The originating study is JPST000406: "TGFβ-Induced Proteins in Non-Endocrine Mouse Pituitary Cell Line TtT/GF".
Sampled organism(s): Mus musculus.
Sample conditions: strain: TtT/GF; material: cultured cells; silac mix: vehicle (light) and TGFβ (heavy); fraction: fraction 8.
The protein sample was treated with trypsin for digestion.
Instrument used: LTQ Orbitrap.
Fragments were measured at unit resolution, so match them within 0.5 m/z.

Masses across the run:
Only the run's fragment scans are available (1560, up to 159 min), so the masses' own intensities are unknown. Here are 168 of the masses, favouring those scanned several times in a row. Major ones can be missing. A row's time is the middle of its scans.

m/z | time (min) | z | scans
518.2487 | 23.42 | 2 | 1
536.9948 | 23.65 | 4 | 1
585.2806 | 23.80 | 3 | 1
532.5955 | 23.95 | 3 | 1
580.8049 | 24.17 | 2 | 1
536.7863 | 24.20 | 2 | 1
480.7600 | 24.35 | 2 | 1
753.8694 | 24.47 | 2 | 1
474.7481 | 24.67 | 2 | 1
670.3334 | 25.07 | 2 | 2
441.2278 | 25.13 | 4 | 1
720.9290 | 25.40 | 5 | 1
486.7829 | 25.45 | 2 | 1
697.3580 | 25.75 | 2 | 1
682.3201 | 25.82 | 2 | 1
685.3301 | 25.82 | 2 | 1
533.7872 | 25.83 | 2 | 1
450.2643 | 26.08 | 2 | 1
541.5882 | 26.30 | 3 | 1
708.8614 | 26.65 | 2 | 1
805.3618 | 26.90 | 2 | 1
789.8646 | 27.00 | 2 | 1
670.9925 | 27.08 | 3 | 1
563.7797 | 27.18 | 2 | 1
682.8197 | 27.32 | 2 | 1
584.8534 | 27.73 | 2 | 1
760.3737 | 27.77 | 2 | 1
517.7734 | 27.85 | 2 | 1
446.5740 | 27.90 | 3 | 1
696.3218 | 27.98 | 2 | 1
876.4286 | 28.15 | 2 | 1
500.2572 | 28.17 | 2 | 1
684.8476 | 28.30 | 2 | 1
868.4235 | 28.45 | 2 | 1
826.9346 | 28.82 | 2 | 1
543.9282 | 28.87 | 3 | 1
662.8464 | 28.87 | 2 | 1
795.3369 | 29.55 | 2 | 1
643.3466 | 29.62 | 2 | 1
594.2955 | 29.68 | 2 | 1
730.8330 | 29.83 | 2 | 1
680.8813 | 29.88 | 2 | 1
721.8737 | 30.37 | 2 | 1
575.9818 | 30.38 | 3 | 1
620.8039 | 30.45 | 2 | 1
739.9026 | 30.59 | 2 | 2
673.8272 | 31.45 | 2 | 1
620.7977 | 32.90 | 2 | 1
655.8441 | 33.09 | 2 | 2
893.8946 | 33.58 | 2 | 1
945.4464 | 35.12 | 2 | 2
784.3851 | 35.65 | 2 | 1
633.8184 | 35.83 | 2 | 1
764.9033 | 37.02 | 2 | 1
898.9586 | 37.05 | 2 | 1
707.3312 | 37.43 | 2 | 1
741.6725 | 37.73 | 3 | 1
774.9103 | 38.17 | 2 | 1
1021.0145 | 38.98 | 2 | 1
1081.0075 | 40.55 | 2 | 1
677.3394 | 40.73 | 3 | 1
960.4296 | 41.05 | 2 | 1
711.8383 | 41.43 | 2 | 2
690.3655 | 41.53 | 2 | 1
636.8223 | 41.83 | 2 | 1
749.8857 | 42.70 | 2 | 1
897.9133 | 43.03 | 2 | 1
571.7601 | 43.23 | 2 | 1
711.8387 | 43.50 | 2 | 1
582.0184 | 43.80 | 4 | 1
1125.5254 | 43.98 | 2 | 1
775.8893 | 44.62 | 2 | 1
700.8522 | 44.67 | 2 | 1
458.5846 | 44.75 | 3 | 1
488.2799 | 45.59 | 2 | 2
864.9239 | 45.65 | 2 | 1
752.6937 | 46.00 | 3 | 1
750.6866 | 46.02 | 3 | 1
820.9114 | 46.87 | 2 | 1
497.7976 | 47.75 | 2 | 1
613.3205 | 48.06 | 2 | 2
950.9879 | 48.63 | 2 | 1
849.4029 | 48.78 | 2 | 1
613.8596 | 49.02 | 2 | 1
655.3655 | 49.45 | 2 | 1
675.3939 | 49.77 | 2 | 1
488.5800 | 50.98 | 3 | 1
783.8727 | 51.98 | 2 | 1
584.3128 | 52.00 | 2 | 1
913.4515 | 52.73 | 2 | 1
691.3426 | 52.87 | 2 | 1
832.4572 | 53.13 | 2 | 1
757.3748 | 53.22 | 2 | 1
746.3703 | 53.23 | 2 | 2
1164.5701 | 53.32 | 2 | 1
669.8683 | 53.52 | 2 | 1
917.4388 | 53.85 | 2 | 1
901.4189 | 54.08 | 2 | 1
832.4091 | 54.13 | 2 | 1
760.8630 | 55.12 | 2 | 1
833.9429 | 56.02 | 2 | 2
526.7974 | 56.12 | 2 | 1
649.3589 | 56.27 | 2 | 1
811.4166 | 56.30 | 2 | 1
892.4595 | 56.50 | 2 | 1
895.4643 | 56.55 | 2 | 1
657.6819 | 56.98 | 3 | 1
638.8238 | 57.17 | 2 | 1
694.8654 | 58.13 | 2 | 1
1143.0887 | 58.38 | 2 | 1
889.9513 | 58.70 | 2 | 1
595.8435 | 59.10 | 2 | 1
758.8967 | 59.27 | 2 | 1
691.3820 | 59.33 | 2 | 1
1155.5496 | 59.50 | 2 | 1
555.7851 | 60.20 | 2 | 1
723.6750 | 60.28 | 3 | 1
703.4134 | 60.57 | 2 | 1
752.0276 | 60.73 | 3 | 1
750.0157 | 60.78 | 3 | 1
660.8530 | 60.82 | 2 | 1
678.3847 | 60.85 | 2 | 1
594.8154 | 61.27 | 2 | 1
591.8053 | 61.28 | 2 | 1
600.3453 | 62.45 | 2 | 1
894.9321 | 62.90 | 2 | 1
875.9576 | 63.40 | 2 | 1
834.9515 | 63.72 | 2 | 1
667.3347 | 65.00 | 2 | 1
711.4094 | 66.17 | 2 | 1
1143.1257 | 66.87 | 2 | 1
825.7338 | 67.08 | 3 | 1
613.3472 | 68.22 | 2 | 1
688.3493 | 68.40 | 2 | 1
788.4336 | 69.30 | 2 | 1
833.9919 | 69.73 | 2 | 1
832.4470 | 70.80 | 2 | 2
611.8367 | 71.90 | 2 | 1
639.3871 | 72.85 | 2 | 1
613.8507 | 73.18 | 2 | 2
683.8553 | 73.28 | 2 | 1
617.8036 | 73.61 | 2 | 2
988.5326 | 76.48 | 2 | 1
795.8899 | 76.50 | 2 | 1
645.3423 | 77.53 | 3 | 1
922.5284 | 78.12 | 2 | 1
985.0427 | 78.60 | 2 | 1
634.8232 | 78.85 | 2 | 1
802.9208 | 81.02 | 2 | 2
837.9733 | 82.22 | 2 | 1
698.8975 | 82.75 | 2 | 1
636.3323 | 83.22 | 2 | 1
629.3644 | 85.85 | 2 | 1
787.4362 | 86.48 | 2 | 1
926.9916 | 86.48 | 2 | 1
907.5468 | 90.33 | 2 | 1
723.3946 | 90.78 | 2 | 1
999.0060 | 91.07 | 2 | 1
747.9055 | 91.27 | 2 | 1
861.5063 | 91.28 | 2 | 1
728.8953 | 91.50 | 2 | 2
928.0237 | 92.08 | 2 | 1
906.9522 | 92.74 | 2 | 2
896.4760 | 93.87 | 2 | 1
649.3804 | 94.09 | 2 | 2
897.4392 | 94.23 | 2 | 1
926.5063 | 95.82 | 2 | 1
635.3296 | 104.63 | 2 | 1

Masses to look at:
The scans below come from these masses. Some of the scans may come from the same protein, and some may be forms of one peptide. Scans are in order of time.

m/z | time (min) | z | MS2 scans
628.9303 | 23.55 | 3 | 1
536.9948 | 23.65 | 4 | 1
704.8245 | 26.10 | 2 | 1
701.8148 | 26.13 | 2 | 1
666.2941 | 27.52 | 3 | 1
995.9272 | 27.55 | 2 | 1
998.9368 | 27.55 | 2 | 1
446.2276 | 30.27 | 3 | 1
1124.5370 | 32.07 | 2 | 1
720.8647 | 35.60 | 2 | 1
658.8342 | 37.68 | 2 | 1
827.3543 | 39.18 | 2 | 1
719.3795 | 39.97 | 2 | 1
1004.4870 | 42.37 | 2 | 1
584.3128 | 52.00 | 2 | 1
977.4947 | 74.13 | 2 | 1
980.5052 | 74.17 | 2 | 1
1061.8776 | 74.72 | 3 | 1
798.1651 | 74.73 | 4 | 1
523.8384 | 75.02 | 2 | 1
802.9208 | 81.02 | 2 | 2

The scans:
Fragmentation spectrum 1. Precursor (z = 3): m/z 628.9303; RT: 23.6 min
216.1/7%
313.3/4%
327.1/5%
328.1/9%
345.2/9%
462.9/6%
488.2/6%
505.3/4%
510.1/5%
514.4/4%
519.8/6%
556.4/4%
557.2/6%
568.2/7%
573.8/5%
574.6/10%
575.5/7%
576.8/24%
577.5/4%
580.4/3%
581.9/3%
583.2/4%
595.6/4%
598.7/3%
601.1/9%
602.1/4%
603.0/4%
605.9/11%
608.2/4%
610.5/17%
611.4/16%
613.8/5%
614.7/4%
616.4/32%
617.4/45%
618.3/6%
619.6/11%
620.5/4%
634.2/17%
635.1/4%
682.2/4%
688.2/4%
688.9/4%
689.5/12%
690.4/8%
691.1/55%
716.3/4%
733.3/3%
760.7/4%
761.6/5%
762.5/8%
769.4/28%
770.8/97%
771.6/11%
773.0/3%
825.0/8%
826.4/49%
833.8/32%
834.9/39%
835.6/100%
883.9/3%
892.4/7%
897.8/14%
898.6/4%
Peak annotations: 462.9 = y8 2+ | 519.8 = y9 2+ +N | 576.8 = y10 2+ +N | 634.2 = y11 2+ +D | 691.1 = y12 2+ +L | 770.8 = y13 2+ +C(+57.02) | 835.6 = y14 2+ +E | 892.4 = y15 2+ +N | 216.1 = b2 +TN | 345.2 = b3 +E | 505.3 = b4 +C(+57.02) | 733.3 = b6 +LD | 327.1 = b3-H2O | 328.1 = b3-NH3 | 488.2 = b4-NH3 | 601.1 = b5-NH3 | 602.1 = b5-NH3 iso1
Sequences that fit:
1) TNEC(+57.02)LDNNGGC(+57.02)SHIC(+57.02)K(+6.02), probability 0.99
From: Low-density lipoprotein receptor (Ldlr, P35951)

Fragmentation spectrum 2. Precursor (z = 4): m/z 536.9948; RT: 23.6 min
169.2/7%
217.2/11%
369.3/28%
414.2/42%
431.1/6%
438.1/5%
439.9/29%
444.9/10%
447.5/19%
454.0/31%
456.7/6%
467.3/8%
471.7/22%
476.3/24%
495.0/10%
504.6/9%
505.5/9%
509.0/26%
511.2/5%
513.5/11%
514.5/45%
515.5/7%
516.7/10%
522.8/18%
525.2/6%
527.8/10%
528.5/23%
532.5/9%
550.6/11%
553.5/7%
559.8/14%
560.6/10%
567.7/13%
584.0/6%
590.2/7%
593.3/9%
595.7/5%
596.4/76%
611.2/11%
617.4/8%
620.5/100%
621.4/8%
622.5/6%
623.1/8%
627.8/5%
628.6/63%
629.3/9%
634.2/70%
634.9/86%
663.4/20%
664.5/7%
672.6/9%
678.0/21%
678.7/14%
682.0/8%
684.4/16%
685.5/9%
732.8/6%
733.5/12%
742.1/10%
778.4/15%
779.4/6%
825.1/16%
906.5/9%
Peak annotations: 369.3 = y3 +STR(+6.02) | 532.5 = y4 +Y | 663.4 = y5 +M | 778.4 = y6 +D | 514.5 = y8 2+ +DK(+6.02) | 620.5 = y10 2+ +PD | 414.2 = y10 3+ | 825.1 = y14 2+ | 596.4 = y15 3+ +H | 906.5 = b8 | 454.0 = b8 2+ | 559.8 = b10 2+ +PD | 617.4 = b11 2+ +D | 684.4 = b12 2+ +K(+6.02) | 742.1 = b13 2+ +D | 217.2 = a2 | 664.5 = y5 iso1 | 779.4 = y6 iso1
Sequences that fit:
1) LMDHGQSHPDDK(+6.02)DMYSTR(+6.02), probability 0.99
From: MICOS complex subunit Mic27 (Apool, Q78IK4)

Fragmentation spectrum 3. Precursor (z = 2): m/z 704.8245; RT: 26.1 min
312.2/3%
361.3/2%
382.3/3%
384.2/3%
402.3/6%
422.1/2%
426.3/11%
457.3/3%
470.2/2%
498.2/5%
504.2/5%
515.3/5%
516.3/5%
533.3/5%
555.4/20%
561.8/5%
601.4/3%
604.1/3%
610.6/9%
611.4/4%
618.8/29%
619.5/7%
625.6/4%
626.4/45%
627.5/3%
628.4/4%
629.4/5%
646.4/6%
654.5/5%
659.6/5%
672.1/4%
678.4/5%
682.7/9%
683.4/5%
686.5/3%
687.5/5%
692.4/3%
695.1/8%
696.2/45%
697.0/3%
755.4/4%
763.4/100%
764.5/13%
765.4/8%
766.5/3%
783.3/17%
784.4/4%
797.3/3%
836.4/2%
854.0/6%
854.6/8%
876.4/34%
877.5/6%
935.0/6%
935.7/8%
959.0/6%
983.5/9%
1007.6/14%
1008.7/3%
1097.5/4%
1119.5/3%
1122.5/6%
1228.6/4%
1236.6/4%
Peak annotations: 312.2 = y2 +MR(+6.02) | 426.3 = y3 +N | 555.4 = y4 +E | 626.4 = y5 +A | 763.4 = y6 +H | 876.4 = y7 +I | 1007.6 = y8 +M | 1122.5 = y9 +D | 1236.6 = y10 +N | 618.8 = y10 2+ | 402.3 = b4 | 533.3 = b5 +M | 646.4 = b6 +I | 783.3 = b7 +H | 854.6 = b8 +A | 983.5 = b9 +E | 1097.5 = b10 +N | 1228.6 = b11 +M | 384.2 = b4-H2O | 515.3 = b5-H2O | 628.4 = b6-H2O | 629.4 = b6-NH3 | 836.4 = b8-H2O | 696.2 = p-H2O 2+ | 627.5 = y5 iso1 | 764.5 = y6 iso1 | 784.4 = b7 iso1 | 877.5 = y7 iso1 | 1008.7 = y8 iso1
Sequences that fit:
1) TANDMIHAENMR(+6.02), probability 0.99
From: Moesin (Msn, P26041)

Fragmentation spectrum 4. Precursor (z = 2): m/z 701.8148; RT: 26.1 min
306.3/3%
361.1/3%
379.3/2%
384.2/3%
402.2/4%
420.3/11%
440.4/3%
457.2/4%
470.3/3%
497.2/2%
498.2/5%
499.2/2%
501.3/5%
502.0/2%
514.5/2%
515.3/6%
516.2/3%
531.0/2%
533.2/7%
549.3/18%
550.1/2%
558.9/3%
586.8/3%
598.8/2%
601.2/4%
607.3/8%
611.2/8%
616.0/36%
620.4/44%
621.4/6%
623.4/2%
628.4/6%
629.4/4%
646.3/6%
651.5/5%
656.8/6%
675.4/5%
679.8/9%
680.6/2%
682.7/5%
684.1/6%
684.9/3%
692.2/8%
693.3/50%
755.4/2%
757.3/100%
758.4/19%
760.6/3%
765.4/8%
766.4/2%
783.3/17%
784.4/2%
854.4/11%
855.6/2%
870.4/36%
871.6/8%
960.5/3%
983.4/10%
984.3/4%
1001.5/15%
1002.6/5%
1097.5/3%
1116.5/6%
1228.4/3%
Against scan 3, the neutral mass is about 6.02 Da lighter. Recurring here: scan 3's b5, b6, b7, b8, b9, b10 and b11. Shifted by that mass: that scan's y3 to 420.3, y4 to 549.3, y5 to 620.4, y6 to 757.3, y7 to 870.4.
Peak annotations: 420.3 = y3 +NMR | 549.3 = y4 +E | 620.4 = y5 +A | 757.3 = y6 +H | 379.3 = y6 2+ | 870.4 = y7 +I | 1001.5 = y8 +M | 501.3 = y8 2+ | 1116.5 = y9 +D | 616.0 = y10 2+ +N | 533.2 = b5 | 646.3 = b6 +I | 783.3 = b7 +H | 854.4 = b8 +A | 983.4 = b9 +E | 1097.5 = b10 +N | 1228.4 = b11 +M | 384.2 = b4-H2O | 515.3 = b5-H2O | 628.4 = b6-H2O | 765.4 = b7-H2O | 693.3 = p-H2O 2+ | 550.1 = y4 iso1 | 621.4 = y5 iso1 | 758.4 = y6 iso1 | 784.4 = b7 iso1 | 855.6 = b8 iso1 | 871.6 = y7 iso1 | 984.3 = b9 iso1 | 1002.6 = y8 iso1
Sequences that fit:
1) TANDMIHAENMR, probability 0.99
From: Moesin (Msn, P26041)

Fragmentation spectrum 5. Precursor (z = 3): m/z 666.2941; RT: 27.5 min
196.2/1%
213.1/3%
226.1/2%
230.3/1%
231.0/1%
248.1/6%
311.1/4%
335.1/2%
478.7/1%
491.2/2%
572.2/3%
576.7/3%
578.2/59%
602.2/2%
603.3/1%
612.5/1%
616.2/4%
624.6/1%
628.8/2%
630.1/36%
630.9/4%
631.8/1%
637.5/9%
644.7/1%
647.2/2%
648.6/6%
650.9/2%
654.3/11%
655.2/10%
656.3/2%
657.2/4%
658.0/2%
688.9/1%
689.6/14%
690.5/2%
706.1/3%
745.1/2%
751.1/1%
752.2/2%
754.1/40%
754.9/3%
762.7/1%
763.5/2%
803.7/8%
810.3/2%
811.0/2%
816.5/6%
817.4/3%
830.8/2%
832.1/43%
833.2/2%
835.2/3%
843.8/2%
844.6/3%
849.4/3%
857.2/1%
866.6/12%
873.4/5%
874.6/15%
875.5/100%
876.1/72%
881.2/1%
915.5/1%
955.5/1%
Peak annotations: 311.1 = y3 +TGK(+6.02) | 572.2 = y11 2+ | 689.6 = y13 2+ +FS | 754.1 = y14 2+ +E | 803.7 = y15 2+ +V | 832.1 = y16 2+ +G | 875.5 = y17 2+ +S | 637.5 = y18 3+ +C(+57.02) | 248.1 = b2 +SC(+57.02) | 335.1 = b3 +S | 654.3 = b13 2+ | 866.6 = y17-H2O 2+
Sequences that fit:
1) SC(+57.02)SGVEFSTSGHAYTDTGK(+6.02), probability 0.99
From: Non-selective voltage-gated ion channel VDAC3 (Vdac3, Q60931)

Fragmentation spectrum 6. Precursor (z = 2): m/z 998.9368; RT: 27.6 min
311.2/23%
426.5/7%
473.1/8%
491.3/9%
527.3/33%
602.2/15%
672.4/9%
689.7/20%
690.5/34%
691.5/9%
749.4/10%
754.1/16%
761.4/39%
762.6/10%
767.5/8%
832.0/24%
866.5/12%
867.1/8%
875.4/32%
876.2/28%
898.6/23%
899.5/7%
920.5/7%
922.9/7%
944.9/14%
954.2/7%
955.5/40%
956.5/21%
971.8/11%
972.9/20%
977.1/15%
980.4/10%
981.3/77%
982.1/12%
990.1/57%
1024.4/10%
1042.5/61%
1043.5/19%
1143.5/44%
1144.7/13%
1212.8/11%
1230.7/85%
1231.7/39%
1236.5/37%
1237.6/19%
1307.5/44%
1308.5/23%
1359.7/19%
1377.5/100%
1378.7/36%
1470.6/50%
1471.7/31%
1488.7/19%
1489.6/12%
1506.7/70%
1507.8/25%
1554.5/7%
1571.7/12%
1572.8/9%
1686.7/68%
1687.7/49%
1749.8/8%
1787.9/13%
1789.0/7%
Same neutral mass as scan 5, at another charge and at about the same time. The peaks in common include that scan's y3, y13 2+, y14 2+, y16 2+ and y17 2+.
Peak annotations: 311.2 = y3 +TGK(+6.02) | 426.5 = y4 +D | 527.3 = y5 +T | 690.5 = y6 +Y | 761.4 = y7 +A | 898.6 = y8 +H | 955.5 = y9 +G | 1143.5 = y11 +TS | 1230.7 = y12 +S | 1377.5 = y13 +F | 689.7 = y13 2+ | 1506.7 = y14 +E | 754.1 = y14 2+ | 832.0 = y16 2+ +GV | 1749.8 = y17 +S | 875.4 = y17 2+ | 491.3 = b5 | 767.5 = b7 +EF | 1236.5 = b12 | 1307.5 = b13 +A | 1470.6 = b14 +Y | 1571.7 = b15 +T | 1686.7 = b16 +D | 1787.9 = b17 +T | 922.9 = b18 2+ +G | 672.4 = y6-H2O | 1359.7 = y13-H2O | 1488.7 = y14-H2O | 866.5 = y17-H2O 2+ | 473.1 = b5-H2O | 602.2 = b6-H2O | 749.4 = b7-H2O | 1024.4 = b10-H2O | 1042.5 = y10 or b10 | 990.1 = p-H2O 2+ | 691.5 = y6 iso1 | 762.6 = y7 iso1 | 899.5 = y8 iso1 | 956.5 = y9 iso1 | 1144.7 = y11 iso1 | 1231.7 = y12 iso1 | 1237.6 = b12 iso1 | 1308.5 = b13 iso1 | 1378.7 = y13 iso1 | 1471.7 = b14 iso1 | 1489.6 = y14-H2O iso1 | 1507.8 = y14 iso1 | 1572.8 = b15 iso1 | 1687.7 = b16 iso1 | 1789.0 = b17 iso1
Sequences that fit:
1) SC(+57.02)SGVEFSTSGHAYTDTGK(+6.02), probability 0.99
From: Non-selective voltage-gated ion channel VDAC3 (Vdac3, Q60931)

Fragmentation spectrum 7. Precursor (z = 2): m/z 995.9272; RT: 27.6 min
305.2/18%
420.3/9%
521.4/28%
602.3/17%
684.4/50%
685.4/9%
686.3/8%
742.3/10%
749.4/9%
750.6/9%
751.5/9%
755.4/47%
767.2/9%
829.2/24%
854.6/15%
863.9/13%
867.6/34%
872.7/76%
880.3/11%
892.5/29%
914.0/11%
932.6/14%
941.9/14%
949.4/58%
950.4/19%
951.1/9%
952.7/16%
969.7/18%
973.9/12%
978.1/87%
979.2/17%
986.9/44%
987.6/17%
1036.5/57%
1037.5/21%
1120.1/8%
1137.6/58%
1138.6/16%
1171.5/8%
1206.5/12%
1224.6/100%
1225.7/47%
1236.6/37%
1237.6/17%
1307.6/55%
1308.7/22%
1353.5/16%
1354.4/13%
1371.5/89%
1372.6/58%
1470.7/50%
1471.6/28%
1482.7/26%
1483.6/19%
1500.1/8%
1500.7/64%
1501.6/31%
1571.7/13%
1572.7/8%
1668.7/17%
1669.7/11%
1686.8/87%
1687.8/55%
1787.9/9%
Relative to scan 6, this peptide measures about 6.02 Da lighter. Shared peaks include scan 6's b7, b12, b13, b14, b15, b16 and b17. Moved by the same mass: scan 6's y3 to 305.2, y4 to 420.3, y5 to 521.4, y6 to 684.4, y7 to 755.4.
Peak annotations: 305.2 = y3 +TGK | 420.3 = y4 +D | 521.4 = y5 +T | 684.4 = y6 +Y | 755.4 = y7 +A | 892.5 = y8 +H | 949.4 = y9 +G | 1036.5 = y10 +S | 1137.6 = y11 +T | 1224.6 = y12 +S | 1371.5 = y13 +F | 1500.7 = y14 +E | 829.2 = y16 2+ +GV | 872.7 = y17 2+ +S | 952.7 = y18 2+ +C(+57.02) | 767.2 = b7 | 1236.6 = b12 | 1307.6 = b13 +A | 1470.7 = b14 +Y | 1571.7 = b15 +T | 1686.8 = b16 +D | 1787.9 = b17 +T | 1482.7 = y14-H2O | 602.3 = b6-H2O | 749.4 = b7-H2O | 1668.7 = b16-H2O | 986.9 = p-H2O 2+ | 685.4 = y6 iso1 | 950.4 = y9 iso1 | 1037.5 = y10 iso1 | 1138.6 = y11 iso1 | 1225.7 = y12 iso1 | 1237.6 = b12 iso1 | 1308.7 = b13 iso1 | 1372.6 = y13 iso1 | 1471.6 = b14 iso1 | 1483.6 = y14-H2O iso1 | 1501.6 = y14 iso1 | 1572.7 = b15 iso1 | 1669.7 = b16-H2O iso1 | 1687.8 = b16 iso1
Sequences that fit:
1) SC(+57.02)SGVEFSTSGHAYTDTGK, probability 0.99
From: Non-selective voltage-gated ion channel VDAC3 (Vdac3, Q60931)

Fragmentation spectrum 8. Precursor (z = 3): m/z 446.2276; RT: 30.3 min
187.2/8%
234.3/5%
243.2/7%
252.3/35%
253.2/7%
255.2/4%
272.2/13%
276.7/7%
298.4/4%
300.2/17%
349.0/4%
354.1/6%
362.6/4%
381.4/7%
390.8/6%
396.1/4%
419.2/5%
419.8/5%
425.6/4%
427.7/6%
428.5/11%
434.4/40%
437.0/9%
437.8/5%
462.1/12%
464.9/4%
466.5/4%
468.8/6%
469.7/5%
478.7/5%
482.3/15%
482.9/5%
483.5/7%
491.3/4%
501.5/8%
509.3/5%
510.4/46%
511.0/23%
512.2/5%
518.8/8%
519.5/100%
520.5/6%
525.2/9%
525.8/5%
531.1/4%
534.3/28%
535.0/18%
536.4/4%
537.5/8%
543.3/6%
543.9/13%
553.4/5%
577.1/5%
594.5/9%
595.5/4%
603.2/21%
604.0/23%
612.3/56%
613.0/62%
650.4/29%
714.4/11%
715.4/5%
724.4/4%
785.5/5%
Peak annotations: 252.3 = y2 +VK(+6.02) | 482.3 = y4 +TE | 714.4 = y6 +TM | 785.5 = y7 +A | 462.1 = y8 2+ +H | 519.5 = y9 2+ +D | 612.3 = y10 2+ +W | 300.2 = b2 +LW | 724.4 = b6 | 428.5 = b7 2+ +M | 478.7 = b8 2+ +T | 543.3 = b9 2+ +E | 510.4 = y9-H2O 2+ | 272.2 = a2 | 534.3 = b9-H2O 2+ or b4-H2O | 715.4 = y6 iso1
Sequences that fit:
1) LWDHATMTEVK(+6.02), probability 0.99
From: Serine-threonine kinase receptor-associated protein (Strap, Q9Z1Z2)

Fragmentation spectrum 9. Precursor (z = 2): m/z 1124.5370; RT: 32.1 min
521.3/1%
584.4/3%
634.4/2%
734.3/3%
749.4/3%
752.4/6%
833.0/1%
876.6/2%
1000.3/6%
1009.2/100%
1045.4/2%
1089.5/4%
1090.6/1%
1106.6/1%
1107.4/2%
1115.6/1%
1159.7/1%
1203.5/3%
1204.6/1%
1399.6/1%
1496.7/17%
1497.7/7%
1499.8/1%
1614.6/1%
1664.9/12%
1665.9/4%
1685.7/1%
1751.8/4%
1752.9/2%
Peak annotations: 634.4 = y8 | 749.4 = y9 +D | 1089.5 = y13 | 1203.5 = y14 +N | 1496.7 = y17 +PPV | 1664.9 = y19 +PA | 1751.8 = y20 +S | 1009.2 = y23 2+ +PPA | 584.4 = b6 | 752.4 = b8 +PA | 1045.4 = b11 +PPV | 1159.7 = b12 +N | 1499.8 = b16 | 1685.7 = b18 +DA | 1000.3 = y23-H2O 2+ | 734.3 = b8-H2O | 1090.6 = y13 iso1 | 1204.6 = y14 iso1 | 1497.7 = y17 iso1 | 1665.9 = y19 iso1 | 1752.9 = y20 iso1
Sequences that fit:
1) C(+57.02)APPASPAPPVNPATADAAGSGSGK, probability 0.90
From: Phostensin (Ppp1r18, Q8BQ30)

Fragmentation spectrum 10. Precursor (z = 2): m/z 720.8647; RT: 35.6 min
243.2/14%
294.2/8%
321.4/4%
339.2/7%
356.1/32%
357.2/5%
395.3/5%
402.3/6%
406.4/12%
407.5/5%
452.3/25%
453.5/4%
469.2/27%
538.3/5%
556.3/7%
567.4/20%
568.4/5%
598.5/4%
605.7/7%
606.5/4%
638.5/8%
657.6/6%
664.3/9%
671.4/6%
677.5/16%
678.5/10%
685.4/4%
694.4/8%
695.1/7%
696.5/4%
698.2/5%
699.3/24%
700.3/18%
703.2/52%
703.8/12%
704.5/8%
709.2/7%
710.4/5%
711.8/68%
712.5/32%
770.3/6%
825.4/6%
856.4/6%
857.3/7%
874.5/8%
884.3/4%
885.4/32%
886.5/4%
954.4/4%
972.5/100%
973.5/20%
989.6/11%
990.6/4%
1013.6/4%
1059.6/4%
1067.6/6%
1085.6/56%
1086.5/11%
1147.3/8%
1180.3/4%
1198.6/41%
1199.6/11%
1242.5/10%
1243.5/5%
Peak annotations: 294.2 = y2 +IR(+6.02) | 395.3 = y3 +T | 567.4 = y5 +DG | 638.5 = y6 +A | 885.4 = y8 +C(+57.02)S | 972.5 = y9 +S | 1085.6 = y10 +L | 1198.6 = y11 +L | 664.3 = y12 2+ +Q | 243.2 = b2 +NQ | 356.1 = b3 +L | 469.2 = b4 +L | 556.3 = b5 +S | 874.5 = b8 +C(+57.02)SA | 989.6 = b9 +D | 954.4 = y9-H2O | 1067.6 = y10-H2O | 339.2 = b3-NH3 | 538.3 = b5-H2O | 699.3 = b6-NH3 | 856.4 = b8-H2O | 857.3 = b8-NH3 | 1242.5 = b12-H2O | 452.3 = y4 or b4-NH3 | 711.8 = p-H2O 2+ | 357.2 = b3 iso1 | 568.4 = y5 iso1 | 886.5 = y8 iso1 | 973.5 = y9 iso1 | 990.6 = b9 iso1 | 1086.5 = y10 iso1 | 1199.6 = y11 iso1
Sequences that fit:
1) NQLLSC(+57.02)SADGTIR(+6.02), probability 0.99
From: Striatin-3 (Strn3, Q9ERG2)

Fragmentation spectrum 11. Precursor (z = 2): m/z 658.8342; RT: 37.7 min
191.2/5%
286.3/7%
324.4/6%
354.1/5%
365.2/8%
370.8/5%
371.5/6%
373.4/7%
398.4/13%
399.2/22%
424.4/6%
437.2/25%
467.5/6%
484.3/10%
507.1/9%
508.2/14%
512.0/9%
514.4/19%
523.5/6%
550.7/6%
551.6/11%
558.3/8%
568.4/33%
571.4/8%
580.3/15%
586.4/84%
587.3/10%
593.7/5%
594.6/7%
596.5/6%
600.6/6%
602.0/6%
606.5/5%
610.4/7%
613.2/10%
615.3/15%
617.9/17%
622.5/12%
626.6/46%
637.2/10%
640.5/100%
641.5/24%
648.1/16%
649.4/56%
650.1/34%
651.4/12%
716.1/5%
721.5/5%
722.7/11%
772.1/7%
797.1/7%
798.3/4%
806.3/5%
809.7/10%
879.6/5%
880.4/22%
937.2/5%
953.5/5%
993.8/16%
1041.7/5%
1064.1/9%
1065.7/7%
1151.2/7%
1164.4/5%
Peak annotations: 523.5 = y5 | 594.6 = y6 +A | 651.4 = y7 +G | 722.7 = y8 +A | 809.7 = y9 +S | 880.4 = y10 +A | 993.8 = y11 +I | 437.2 = b3 +C(+57.02)YI | 508.2 = b4 +A | 649.4 = p-H2O 2+
Sequences that fit:
1) C(+57.02)YIASAGADALAK(+6.02), probability 0.99
From: Striatin (Strn, O55106)

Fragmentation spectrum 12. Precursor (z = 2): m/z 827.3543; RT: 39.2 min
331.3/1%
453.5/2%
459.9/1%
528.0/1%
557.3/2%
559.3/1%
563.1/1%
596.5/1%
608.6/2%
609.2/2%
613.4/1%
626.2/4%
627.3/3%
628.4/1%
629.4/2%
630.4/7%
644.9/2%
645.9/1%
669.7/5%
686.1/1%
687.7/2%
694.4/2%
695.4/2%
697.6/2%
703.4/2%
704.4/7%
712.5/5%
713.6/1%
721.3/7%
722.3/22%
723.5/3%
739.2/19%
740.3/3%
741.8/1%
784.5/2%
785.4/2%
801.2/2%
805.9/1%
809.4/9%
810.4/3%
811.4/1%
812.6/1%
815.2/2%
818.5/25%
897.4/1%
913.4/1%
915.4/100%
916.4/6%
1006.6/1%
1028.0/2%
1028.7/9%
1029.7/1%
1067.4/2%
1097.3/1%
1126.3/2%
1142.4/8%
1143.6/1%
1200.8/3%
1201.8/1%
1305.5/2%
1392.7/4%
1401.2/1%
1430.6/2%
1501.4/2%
Peak annotations: 915.4 = y8 | 1028.7 = y9 +I | 1142.4 = y10 +N | 1305.5 = y11 +Y | 1392.7 = y12 +S | 626.2 = b5 | 739.2 = b6 +I | 1501.4 = b13 | 801.2 = y7-NH3 | 609.2 = b5-NH3 | 721.3 = b6-H2O | 722.3 = b6-NH3 | 723.5 = b6-NH3 iso1 | 740.3 = b6 iso1 | 916.4 = y8 iso1 | 1029.7 = y9 iso1 | 1143.6 = y10 iso1
Sequences that fit:
1) C(+57.02)TSYNIPC(+57.02)TSDMAK(+6.02), probability 0.99
From: SEC24 homolog C, COPII coat complex component (Sec24c, G3X972)

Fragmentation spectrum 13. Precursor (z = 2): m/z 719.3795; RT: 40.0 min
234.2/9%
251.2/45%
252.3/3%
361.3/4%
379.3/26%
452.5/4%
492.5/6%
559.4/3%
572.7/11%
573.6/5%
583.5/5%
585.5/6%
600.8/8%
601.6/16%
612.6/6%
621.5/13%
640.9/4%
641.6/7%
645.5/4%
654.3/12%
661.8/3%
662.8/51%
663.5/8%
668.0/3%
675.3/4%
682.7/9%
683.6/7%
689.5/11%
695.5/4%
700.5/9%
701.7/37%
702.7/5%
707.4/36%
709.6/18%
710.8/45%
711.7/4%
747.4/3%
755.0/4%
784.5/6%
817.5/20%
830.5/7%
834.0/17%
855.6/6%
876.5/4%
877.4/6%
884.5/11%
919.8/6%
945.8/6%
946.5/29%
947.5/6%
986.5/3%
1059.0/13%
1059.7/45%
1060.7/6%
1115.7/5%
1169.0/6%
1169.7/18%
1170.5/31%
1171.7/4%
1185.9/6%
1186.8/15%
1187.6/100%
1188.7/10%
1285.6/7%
Peak annotations: 452.5 = y4 | 583.5 = y5 +M | 654.3 = y6 +A | 817.5 = y7 +Y | 946.5 = y8 +E | 1059.7 = y9 +I | 1187.6 = y10 +Q | 662.8 = y11 2+ +H | 251.2 = b2 +IH | 379.3 = b3 +Q | 492.5 = b4 +I | 621.5 = b5 +E | 784.5 = b6 +Y | 855.6 = b7 +A | 986.5 = b8 +M | 1115.7 = b9 +E | 1186.8 = b10 +A | 1285.6 = b11 +V | 234.2 = y2-H2O | 361.3 = b3-H2O | 1169.7 = y10-H2O or b10-NH3 | 710.8 = p-H2O 2+ | 947.5 = y8 iso1 | 1060.7 = y9 iso1 | 1188.7 = y10 iso1
Sequences that fit:
1) IHQIEYAMEAVK(+6.02), probability 0.99
From: Proteasome subunit alpha type-1 (Psma1, Q9R1P4)

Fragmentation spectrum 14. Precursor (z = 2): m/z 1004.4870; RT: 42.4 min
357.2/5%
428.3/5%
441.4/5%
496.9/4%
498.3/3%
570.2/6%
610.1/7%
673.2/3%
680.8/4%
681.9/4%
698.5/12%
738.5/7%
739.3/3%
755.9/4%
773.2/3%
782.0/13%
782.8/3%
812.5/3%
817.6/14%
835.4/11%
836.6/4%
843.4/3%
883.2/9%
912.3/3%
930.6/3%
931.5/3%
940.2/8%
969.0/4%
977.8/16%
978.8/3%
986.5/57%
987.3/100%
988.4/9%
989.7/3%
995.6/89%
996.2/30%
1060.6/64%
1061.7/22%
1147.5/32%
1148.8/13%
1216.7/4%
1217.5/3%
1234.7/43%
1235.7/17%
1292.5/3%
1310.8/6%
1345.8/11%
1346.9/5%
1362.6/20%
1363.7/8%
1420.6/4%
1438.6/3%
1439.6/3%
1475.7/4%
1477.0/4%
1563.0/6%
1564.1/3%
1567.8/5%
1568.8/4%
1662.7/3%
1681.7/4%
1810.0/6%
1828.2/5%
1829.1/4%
Peak annotations: 441.4 = y3 +LFR(+6.02) | 570.2 = y4 +E | 698.5 = y5 +Q | 835.4 = y6 +H | 1060.6 = y8 +PQ | 1147.5 = y9 +S | 1234.7 = y10 +S | 1362.6 = y11 +Q | 681.9 = y11 2+ | 1475.7 = y12 +L | 738.5 = y12 2+ | 782.0 = y13 2+ +S | 817.6 = y14 2+ +A | 883.2 = y15 2+ +M | 940.2 = y16 2+ +N | 1310.8 = b12 | 1438.6 = b13 +Q | 1567.8 = b14 +E | 1216.7 = y10-H2O | 357.2 = b3-H2O | 428.3 = b4-H2O | 843.4 = b8-H2O | 1292.5 = b12-H2O | 1420.6 = b13-H2O | 1662.7 = b15-H2O | 1810.0 = b16-H2O | 995.6 = p-H2O 2+ | 1061.7 = y8 iso1 | 1235.7 = y10 iso1 | 1363.7 = y11 iso1 | 1439.6 = b13 iso1 | 1568.8 = b14 iso1
Sequences that fit:
1) ENMASLQSSPQHQELFR(+6.02), probability 0.99
From: Very long-chain specific acyl-CoA dehydrogenase, mitochondrial (Acadvl, P50544)

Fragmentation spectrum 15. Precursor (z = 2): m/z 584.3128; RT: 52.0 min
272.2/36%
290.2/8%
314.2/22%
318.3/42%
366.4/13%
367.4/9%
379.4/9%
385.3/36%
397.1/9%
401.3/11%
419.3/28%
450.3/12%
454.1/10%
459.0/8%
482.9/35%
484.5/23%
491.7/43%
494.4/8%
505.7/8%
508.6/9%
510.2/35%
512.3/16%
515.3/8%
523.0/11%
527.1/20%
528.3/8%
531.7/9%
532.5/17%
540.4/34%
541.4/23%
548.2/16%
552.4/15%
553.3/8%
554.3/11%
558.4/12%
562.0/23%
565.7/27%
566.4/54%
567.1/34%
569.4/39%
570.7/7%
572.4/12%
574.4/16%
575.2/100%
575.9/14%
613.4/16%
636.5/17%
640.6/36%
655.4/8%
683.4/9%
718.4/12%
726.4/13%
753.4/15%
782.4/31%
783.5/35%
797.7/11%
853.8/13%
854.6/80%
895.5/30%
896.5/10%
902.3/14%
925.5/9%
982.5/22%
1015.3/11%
Peak annotations: 379.4 = y3 +LLK(+6.02) | 450.3 = y4 +A | 636.5 = y6 +AD | 783.5 = y7 +M(+15.99) | 854.6 = y8 +A | 982.5 = y9 +Q | 491.7 = y9 2+ | 314.2 = b3 +NAQ | 385.3 = b4 +A | 718.4 = b7 +M(+15.99)AD | 902.3 = b9 +AL | 515.3 = b5-NH3 | 575.2 = p-H2O 2+
Sequences that fit:
1) NAQAM(+15.99)ADALLK(+6.02), probability 0.99
From: Serine hydroxymethyltransferase, mitochondrial (Shmt2, Q9CZN7)

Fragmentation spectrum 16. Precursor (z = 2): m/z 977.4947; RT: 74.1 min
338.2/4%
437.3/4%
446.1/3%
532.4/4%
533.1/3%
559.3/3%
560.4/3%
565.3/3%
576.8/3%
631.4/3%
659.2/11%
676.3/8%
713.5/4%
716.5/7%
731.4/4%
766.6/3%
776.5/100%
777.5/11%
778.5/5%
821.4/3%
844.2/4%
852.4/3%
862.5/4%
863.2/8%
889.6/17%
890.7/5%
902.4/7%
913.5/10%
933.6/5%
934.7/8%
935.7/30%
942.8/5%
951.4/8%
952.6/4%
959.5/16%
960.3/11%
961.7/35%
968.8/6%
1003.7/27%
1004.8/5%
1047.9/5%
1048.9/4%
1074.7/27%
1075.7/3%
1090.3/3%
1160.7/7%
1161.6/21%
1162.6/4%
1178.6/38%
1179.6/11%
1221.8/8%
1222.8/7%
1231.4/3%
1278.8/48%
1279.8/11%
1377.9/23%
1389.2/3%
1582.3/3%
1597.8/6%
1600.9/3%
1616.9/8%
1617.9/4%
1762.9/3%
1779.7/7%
Peak annotations: 338.2 = y2 +YR | 437.3 = y3 +V | 565.3 = y4 +Q | 776.5 = y6 +PN | 889.6 = y7 +L | 1003.7 = y8 +N | 1074.7 = y9 +A | 1221.8 = y10 +F | 1278.8 = y11 +G | 1377.9 = y12 +V | 1597.8 = y14 +GY | 676.3 = b6 | 951.4 = b9 +GFA | 1178.6 = b11 +NL | 1616.9 = b15 | 559.3 = b5-H2O | 716.5 = b7-NH3 | 862.5 = b8-H2O | 933.6 = b9-H2O | 1160.7 = b11-H2O | 1161.6 = b11-NH3 | 1762.9 = b16-NH3 | 852.4 = a8 | 968.8 = p-H2O 2+ | 777.5 = y6 iso1 | 890.7 = y7 iso1 | 1004.8 = y8 iso1 | 1075.7 = y9 iso1 | 1162.6 = b11-NH3 iso1 | 1179.6 = b11 iso1 | 1222.8 = y10 iso1 | 1279.8 = y11 iso1 | 1617.9 = b15 iso1
Sequences that fit:
1) NLEGYVGFANLPNQVYR, probability 0.99
From: Septin-7 (Septin7, O55131)

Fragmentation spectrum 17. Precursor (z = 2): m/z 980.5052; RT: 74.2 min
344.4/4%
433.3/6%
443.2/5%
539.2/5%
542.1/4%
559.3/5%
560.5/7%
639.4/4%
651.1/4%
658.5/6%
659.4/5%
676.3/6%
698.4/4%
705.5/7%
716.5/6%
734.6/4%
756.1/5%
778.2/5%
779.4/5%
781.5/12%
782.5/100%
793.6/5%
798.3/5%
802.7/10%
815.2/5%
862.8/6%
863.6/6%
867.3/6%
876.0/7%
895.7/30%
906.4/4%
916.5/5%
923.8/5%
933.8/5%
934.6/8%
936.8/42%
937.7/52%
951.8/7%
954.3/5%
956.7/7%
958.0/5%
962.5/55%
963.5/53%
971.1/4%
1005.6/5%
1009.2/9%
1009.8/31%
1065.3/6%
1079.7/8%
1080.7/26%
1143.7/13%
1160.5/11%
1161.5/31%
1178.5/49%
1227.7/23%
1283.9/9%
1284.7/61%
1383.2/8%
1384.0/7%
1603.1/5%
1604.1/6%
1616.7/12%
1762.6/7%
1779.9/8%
Relative to scan 16, this peptide measures about 6.02 Da heavier. Recurring here: that scan's b6, b11 and b15. Moved by the same mass: scan 16's y2 to 344.4, y3 to 443.2, y6 to 782.5, y7 to 895.7, y8 to 1009.8.
Peak annotations: 344.4 = y2 +YR(+6.02) | 443.2 = y3 +V | 782.5 = y6 +PNQ | 895.7 = y7 +L | 1009.8 = y8 +N | 1080.7 = y9 +A | 1227.7 = y10 +F | 1284.7 = y11 +G | 1604.1 = y14 +GYV | 802.7 = y14 2+ | 867.3 = y15 2+ +E | 676.3 = b6 | 1178.5 = b11 | 1616.7 = b15 | 1779.9 = b16 +Y | 559.3 = b5-H2O | 658.5 = b6-H2O | 716.5 = b7-NH3 | 863.6 = b8-NH3 | 934.6 = b9-NH3 | 1160.5 = b11-H2O | 1161.5 = b11-NH3 | 705.5 = a7
Sequences that fit:
1) NLEGYVGFANLPNQVYR(+6.02), probability 0.99
From: Septin-7 (Septin7, O55131)

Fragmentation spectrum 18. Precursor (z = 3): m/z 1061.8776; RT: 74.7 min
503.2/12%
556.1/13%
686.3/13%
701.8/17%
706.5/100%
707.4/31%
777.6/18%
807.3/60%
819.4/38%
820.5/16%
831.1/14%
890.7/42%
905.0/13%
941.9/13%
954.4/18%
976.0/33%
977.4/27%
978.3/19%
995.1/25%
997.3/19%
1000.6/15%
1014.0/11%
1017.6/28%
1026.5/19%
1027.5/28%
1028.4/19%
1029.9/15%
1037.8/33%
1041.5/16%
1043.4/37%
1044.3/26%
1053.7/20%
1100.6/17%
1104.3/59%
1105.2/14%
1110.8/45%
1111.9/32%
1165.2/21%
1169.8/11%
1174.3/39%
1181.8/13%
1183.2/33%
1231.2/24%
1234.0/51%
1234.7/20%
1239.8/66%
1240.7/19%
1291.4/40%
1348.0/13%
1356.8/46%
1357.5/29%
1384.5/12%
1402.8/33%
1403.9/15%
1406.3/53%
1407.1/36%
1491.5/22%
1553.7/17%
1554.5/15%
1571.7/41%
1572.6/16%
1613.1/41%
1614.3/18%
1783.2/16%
Peak annotations: 706.5 = y6 | 819.4 = y7 +L | 890.7 = y8 +A | 1053.7 = y9 +Y | 1110.8 = y10 +G | 556.1 = y10 2+ | 1239.8 = y11 +E | 1402.8 = y12 +Y | 1613.1 = y14 +PI | 807.3 = y14 2+ | 1026.5 = y18 2+ | 1104.3 = y20 2+ +GV | 1234.0 = y23 2+ +SGD | 1291.4 = y24 2+ +D | 1406.3 = y26 2+ +VM | 1491.5 = y28 2+ +GI | 977.4 = b10 | 1234.7 = b13 +GVT | 686.3 = b14 2+ +H | 1571.7 = b16 +TV | 1037.8 = b20 2+ | 1183.2 = b23 2+ +GYA | 1174.3 = b23-H2O 2+ | 777.6 = b16-H2O 2+ or a8 | 905.0 = y25 3+ or b26 3+ | 1348.0 = b26-H2O 2+ or y25-H2O 2+ | 1356.8 = y25 2+ or b26 2+ | 707.4 = y6 iso1 | 820.5 = y7 iso1 | 978.3 = b10 iso1 | 1111.9 = y10 iso1 | 1240.7 = y11 iso1 | 1403.9 = y12 iso1 | 1572.6 = b16 iso1 | 1614.3 = y14 iso1
Sequences that fit:
1) TTGIVMDSGDGVTHTVPIYEGYALPHAILR, probability 0.99
From: Actin, cytoplasmic 2 (Actg1, P63260) (or a close relative)

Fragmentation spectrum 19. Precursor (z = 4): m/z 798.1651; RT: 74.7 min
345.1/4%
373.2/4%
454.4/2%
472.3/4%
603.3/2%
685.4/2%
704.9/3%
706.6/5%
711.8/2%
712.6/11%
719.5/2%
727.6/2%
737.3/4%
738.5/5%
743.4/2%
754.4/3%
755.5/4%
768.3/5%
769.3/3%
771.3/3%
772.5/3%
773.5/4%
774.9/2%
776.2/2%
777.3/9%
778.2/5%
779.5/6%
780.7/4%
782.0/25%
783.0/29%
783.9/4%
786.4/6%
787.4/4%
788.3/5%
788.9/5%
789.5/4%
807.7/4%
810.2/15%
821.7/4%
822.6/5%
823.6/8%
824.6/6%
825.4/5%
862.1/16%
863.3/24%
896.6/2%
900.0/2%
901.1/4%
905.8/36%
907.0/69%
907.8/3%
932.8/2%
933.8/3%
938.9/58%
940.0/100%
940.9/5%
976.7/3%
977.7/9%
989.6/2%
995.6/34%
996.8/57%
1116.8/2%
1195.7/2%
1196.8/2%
Against scan 18, the neutral mass is about 6.02 Da heavier. Moved by the same mass, divided by the ion's charge: scan 18's y6 to 712.6, y8 to 896.6, y10 to 1116.8, y14 2+ to 810.2.
Peak annotations: 712.6 = y6 | 896.6 = y8 +AL | 1116.8 = y10 +GY | 810.2 = y14 2+ | 863.3 = y24 3+ | 907.0 = y25 3+ +M | 940.0 = y26 3+ +V | 996.8 = y28 3+ +GI | 472.3 = b5 | 603.3 = b6 +M | 454.4 = b5-H2O | 977.7 = b10 or y27 3+
Sequences that fit:
1) TTGIVMDSGDGVTHTVPIYEGYALPHAILR(+6.02), probability 0.99
From: Actin, cytoplasmic 2 (Actg1, P63260) (or a close relative)

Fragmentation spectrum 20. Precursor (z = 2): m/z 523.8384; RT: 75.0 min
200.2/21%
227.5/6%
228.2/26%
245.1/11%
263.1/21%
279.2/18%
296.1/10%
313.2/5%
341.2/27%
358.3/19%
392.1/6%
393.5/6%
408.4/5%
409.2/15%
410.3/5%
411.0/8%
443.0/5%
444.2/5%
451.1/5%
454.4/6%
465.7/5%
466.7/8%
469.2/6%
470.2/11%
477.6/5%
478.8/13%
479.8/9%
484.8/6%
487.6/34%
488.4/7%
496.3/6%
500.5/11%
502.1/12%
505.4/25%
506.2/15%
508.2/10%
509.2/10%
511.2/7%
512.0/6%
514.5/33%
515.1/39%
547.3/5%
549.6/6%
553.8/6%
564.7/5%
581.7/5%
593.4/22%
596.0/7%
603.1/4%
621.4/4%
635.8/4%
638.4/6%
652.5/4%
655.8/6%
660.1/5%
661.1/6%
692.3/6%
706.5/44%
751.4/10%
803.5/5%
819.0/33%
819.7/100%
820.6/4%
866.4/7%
Peak annotations: 296.1 = y2 +DR(+6.02) | 409.2 = y3 +I | 593.4 = y5 +AL | 706.5 = y6 +I | 819.7 = y7 +I | 466.7 = y8 2+ +I | 228.2 = b2 +NI | 341.2 = b3 +I | 454.4 = b4 +I | 638.4 = b6 +AL | 751.4 = b7 +I | 866.4 = b8 +D | 279.2 = y2-NH3 | 508.2 = b5-NH3 | 621.4 = b6-NH3 | 200.2 = a2 | 313.2 = a3 | 515.1 = p-H2O 2+ | 820.6 = y7 iso1
Sequences that fit:
1) NIIIALIDR(+6.02), probability 0.99
From: Vacuolar protein sorting-associated protein 35 (Vps35, Q9EQH3)

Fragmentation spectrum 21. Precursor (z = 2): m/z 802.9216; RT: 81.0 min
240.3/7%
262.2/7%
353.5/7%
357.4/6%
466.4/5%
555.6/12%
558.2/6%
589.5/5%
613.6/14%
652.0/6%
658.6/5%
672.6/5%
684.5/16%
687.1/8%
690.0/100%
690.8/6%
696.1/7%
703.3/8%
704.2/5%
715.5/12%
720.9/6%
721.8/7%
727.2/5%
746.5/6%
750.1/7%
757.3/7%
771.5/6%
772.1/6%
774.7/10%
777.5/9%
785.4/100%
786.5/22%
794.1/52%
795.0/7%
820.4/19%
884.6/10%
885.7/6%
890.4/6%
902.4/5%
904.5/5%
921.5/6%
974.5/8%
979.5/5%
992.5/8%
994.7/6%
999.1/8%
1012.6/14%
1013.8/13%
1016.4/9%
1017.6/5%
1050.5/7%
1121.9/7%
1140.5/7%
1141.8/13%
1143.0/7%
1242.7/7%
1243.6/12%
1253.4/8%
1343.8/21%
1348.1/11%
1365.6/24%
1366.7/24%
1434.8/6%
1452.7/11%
Peak annotations: 240.3 = y2 +SK(+6.02) | 353.5 = y3 +L | 466.4 = y4 +L | 613.6 = y5 +M(+15.99) | 684.5 = y6 +A | 785.4 = y7 +T | 884.6 = y8 +V | 1012.6 = y9 +Q | 1141.8 = y10 +E | 1242.7 = y11 +T | 1343.8 = y12 +T | 672.6 = y12 2+ | 262.2 = b2 +NF | 820.4 = b7 | 921.5 = b8 +T | 992.5 = b9 +A | 1365.6 = b12 +M(+15.99)LL | 1452.7 = b13 +S | 994.7 = y9-H2O | 703.3 = b6-H2O | 904.5 = b8-NH3 | 974.5 = b9-H2O | 1434.8 = b13-H2O | 794.1 = p-H2O 2+ | 786.5 = y7 iso1 | 885.7 = y8 iso1 | 1143.0 = y10 iso1 | 1366.7 = b12 iso1
Sequences that fit:
1) NFTTEQVTAM(+15.99)LLSK(+6.02), probability 0.99
From: Heat shock 70 kDa protein 4 (Hspa4, Q61316)

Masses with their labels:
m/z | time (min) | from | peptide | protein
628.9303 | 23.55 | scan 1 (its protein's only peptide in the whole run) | TNEC(+57.02)LDNNGGC(+57.02)SHIC(+57.02)K(+6.02) | Ldlr (rests on one peptide)
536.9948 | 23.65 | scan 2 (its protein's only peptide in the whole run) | LMDHGQSHPDDK(+6.02)DMYSTR(+6.02) | Apool (rests on one peptide)
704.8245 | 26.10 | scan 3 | TANDMIHAENMR(+6.02) | Msn
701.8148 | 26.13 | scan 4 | TANDMIHAENMR | Msn
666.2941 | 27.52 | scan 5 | SC(+57.02)SGVEFSTSGHAYTDTGK(+6.02) | Vdac3
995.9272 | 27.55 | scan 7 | SC(+57.02)SGVEFSTSGHAYTDTGK | Vdac3
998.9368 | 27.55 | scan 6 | SC(+57.02)SGVEFSTSGHAYTDTGK(+6.02) | Vdac3
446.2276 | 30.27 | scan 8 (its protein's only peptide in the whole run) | LWDHATMTEVK(+6.02) | Strap (rests on one peptide)
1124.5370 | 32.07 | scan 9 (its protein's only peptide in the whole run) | C(+57.02)APPASPAPPVNPATADAAGSGSGK | Ppp1r18 (rests on one peptide)
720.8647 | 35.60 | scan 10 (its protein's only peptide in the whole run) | NQLLSC(+57.02)SADGTIR(+6.02) | Strn3 (rests on one peptide)
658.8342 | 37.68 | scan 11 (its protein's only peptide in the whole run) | C(+57.02)YIASAGADALAK(+6.02) | Strn (rests on one peptide)
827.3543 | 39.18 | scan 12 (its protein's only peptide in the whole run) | C(+57.02)TSYNIPC(+57.02)TSDMAK(+6.02) | Sec24c (rests on one peptide)
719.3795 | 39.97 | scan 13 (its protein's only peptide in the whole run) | IHQIEYAMEAVK(+6.02) | Psma1 (rests on one peptide)
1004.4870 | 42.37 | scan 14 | ENMASLQSSPQHQELFR(+6.02) | Acadvl
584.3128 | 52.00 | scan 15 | NAQAM(+15.99)ADALLK(+6.02) | Shmt2
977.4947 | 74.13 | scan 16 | NLEGYVGFANLPNQVYR | Septin7
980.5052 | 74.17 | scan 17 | NLEGYVGFANLPNQVYR(+6.02) | Septin7
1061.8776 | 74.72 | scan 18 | TTGIVMDSGDGVTHTVPIYEGYALPHAILR | Actg1 (or a close relative)
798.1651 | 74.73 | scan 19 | TTGIVMDSGDGVTHTVPIYEGYALPHAILR(+6.02) | Actg1 (or a close relative)
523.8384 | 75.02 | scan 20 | NIIIALIDR(+6.02) | Vps35
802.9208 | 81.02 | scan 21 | NFTTEQVTAM(+15.99)LLSK(+6.02) | Hspa4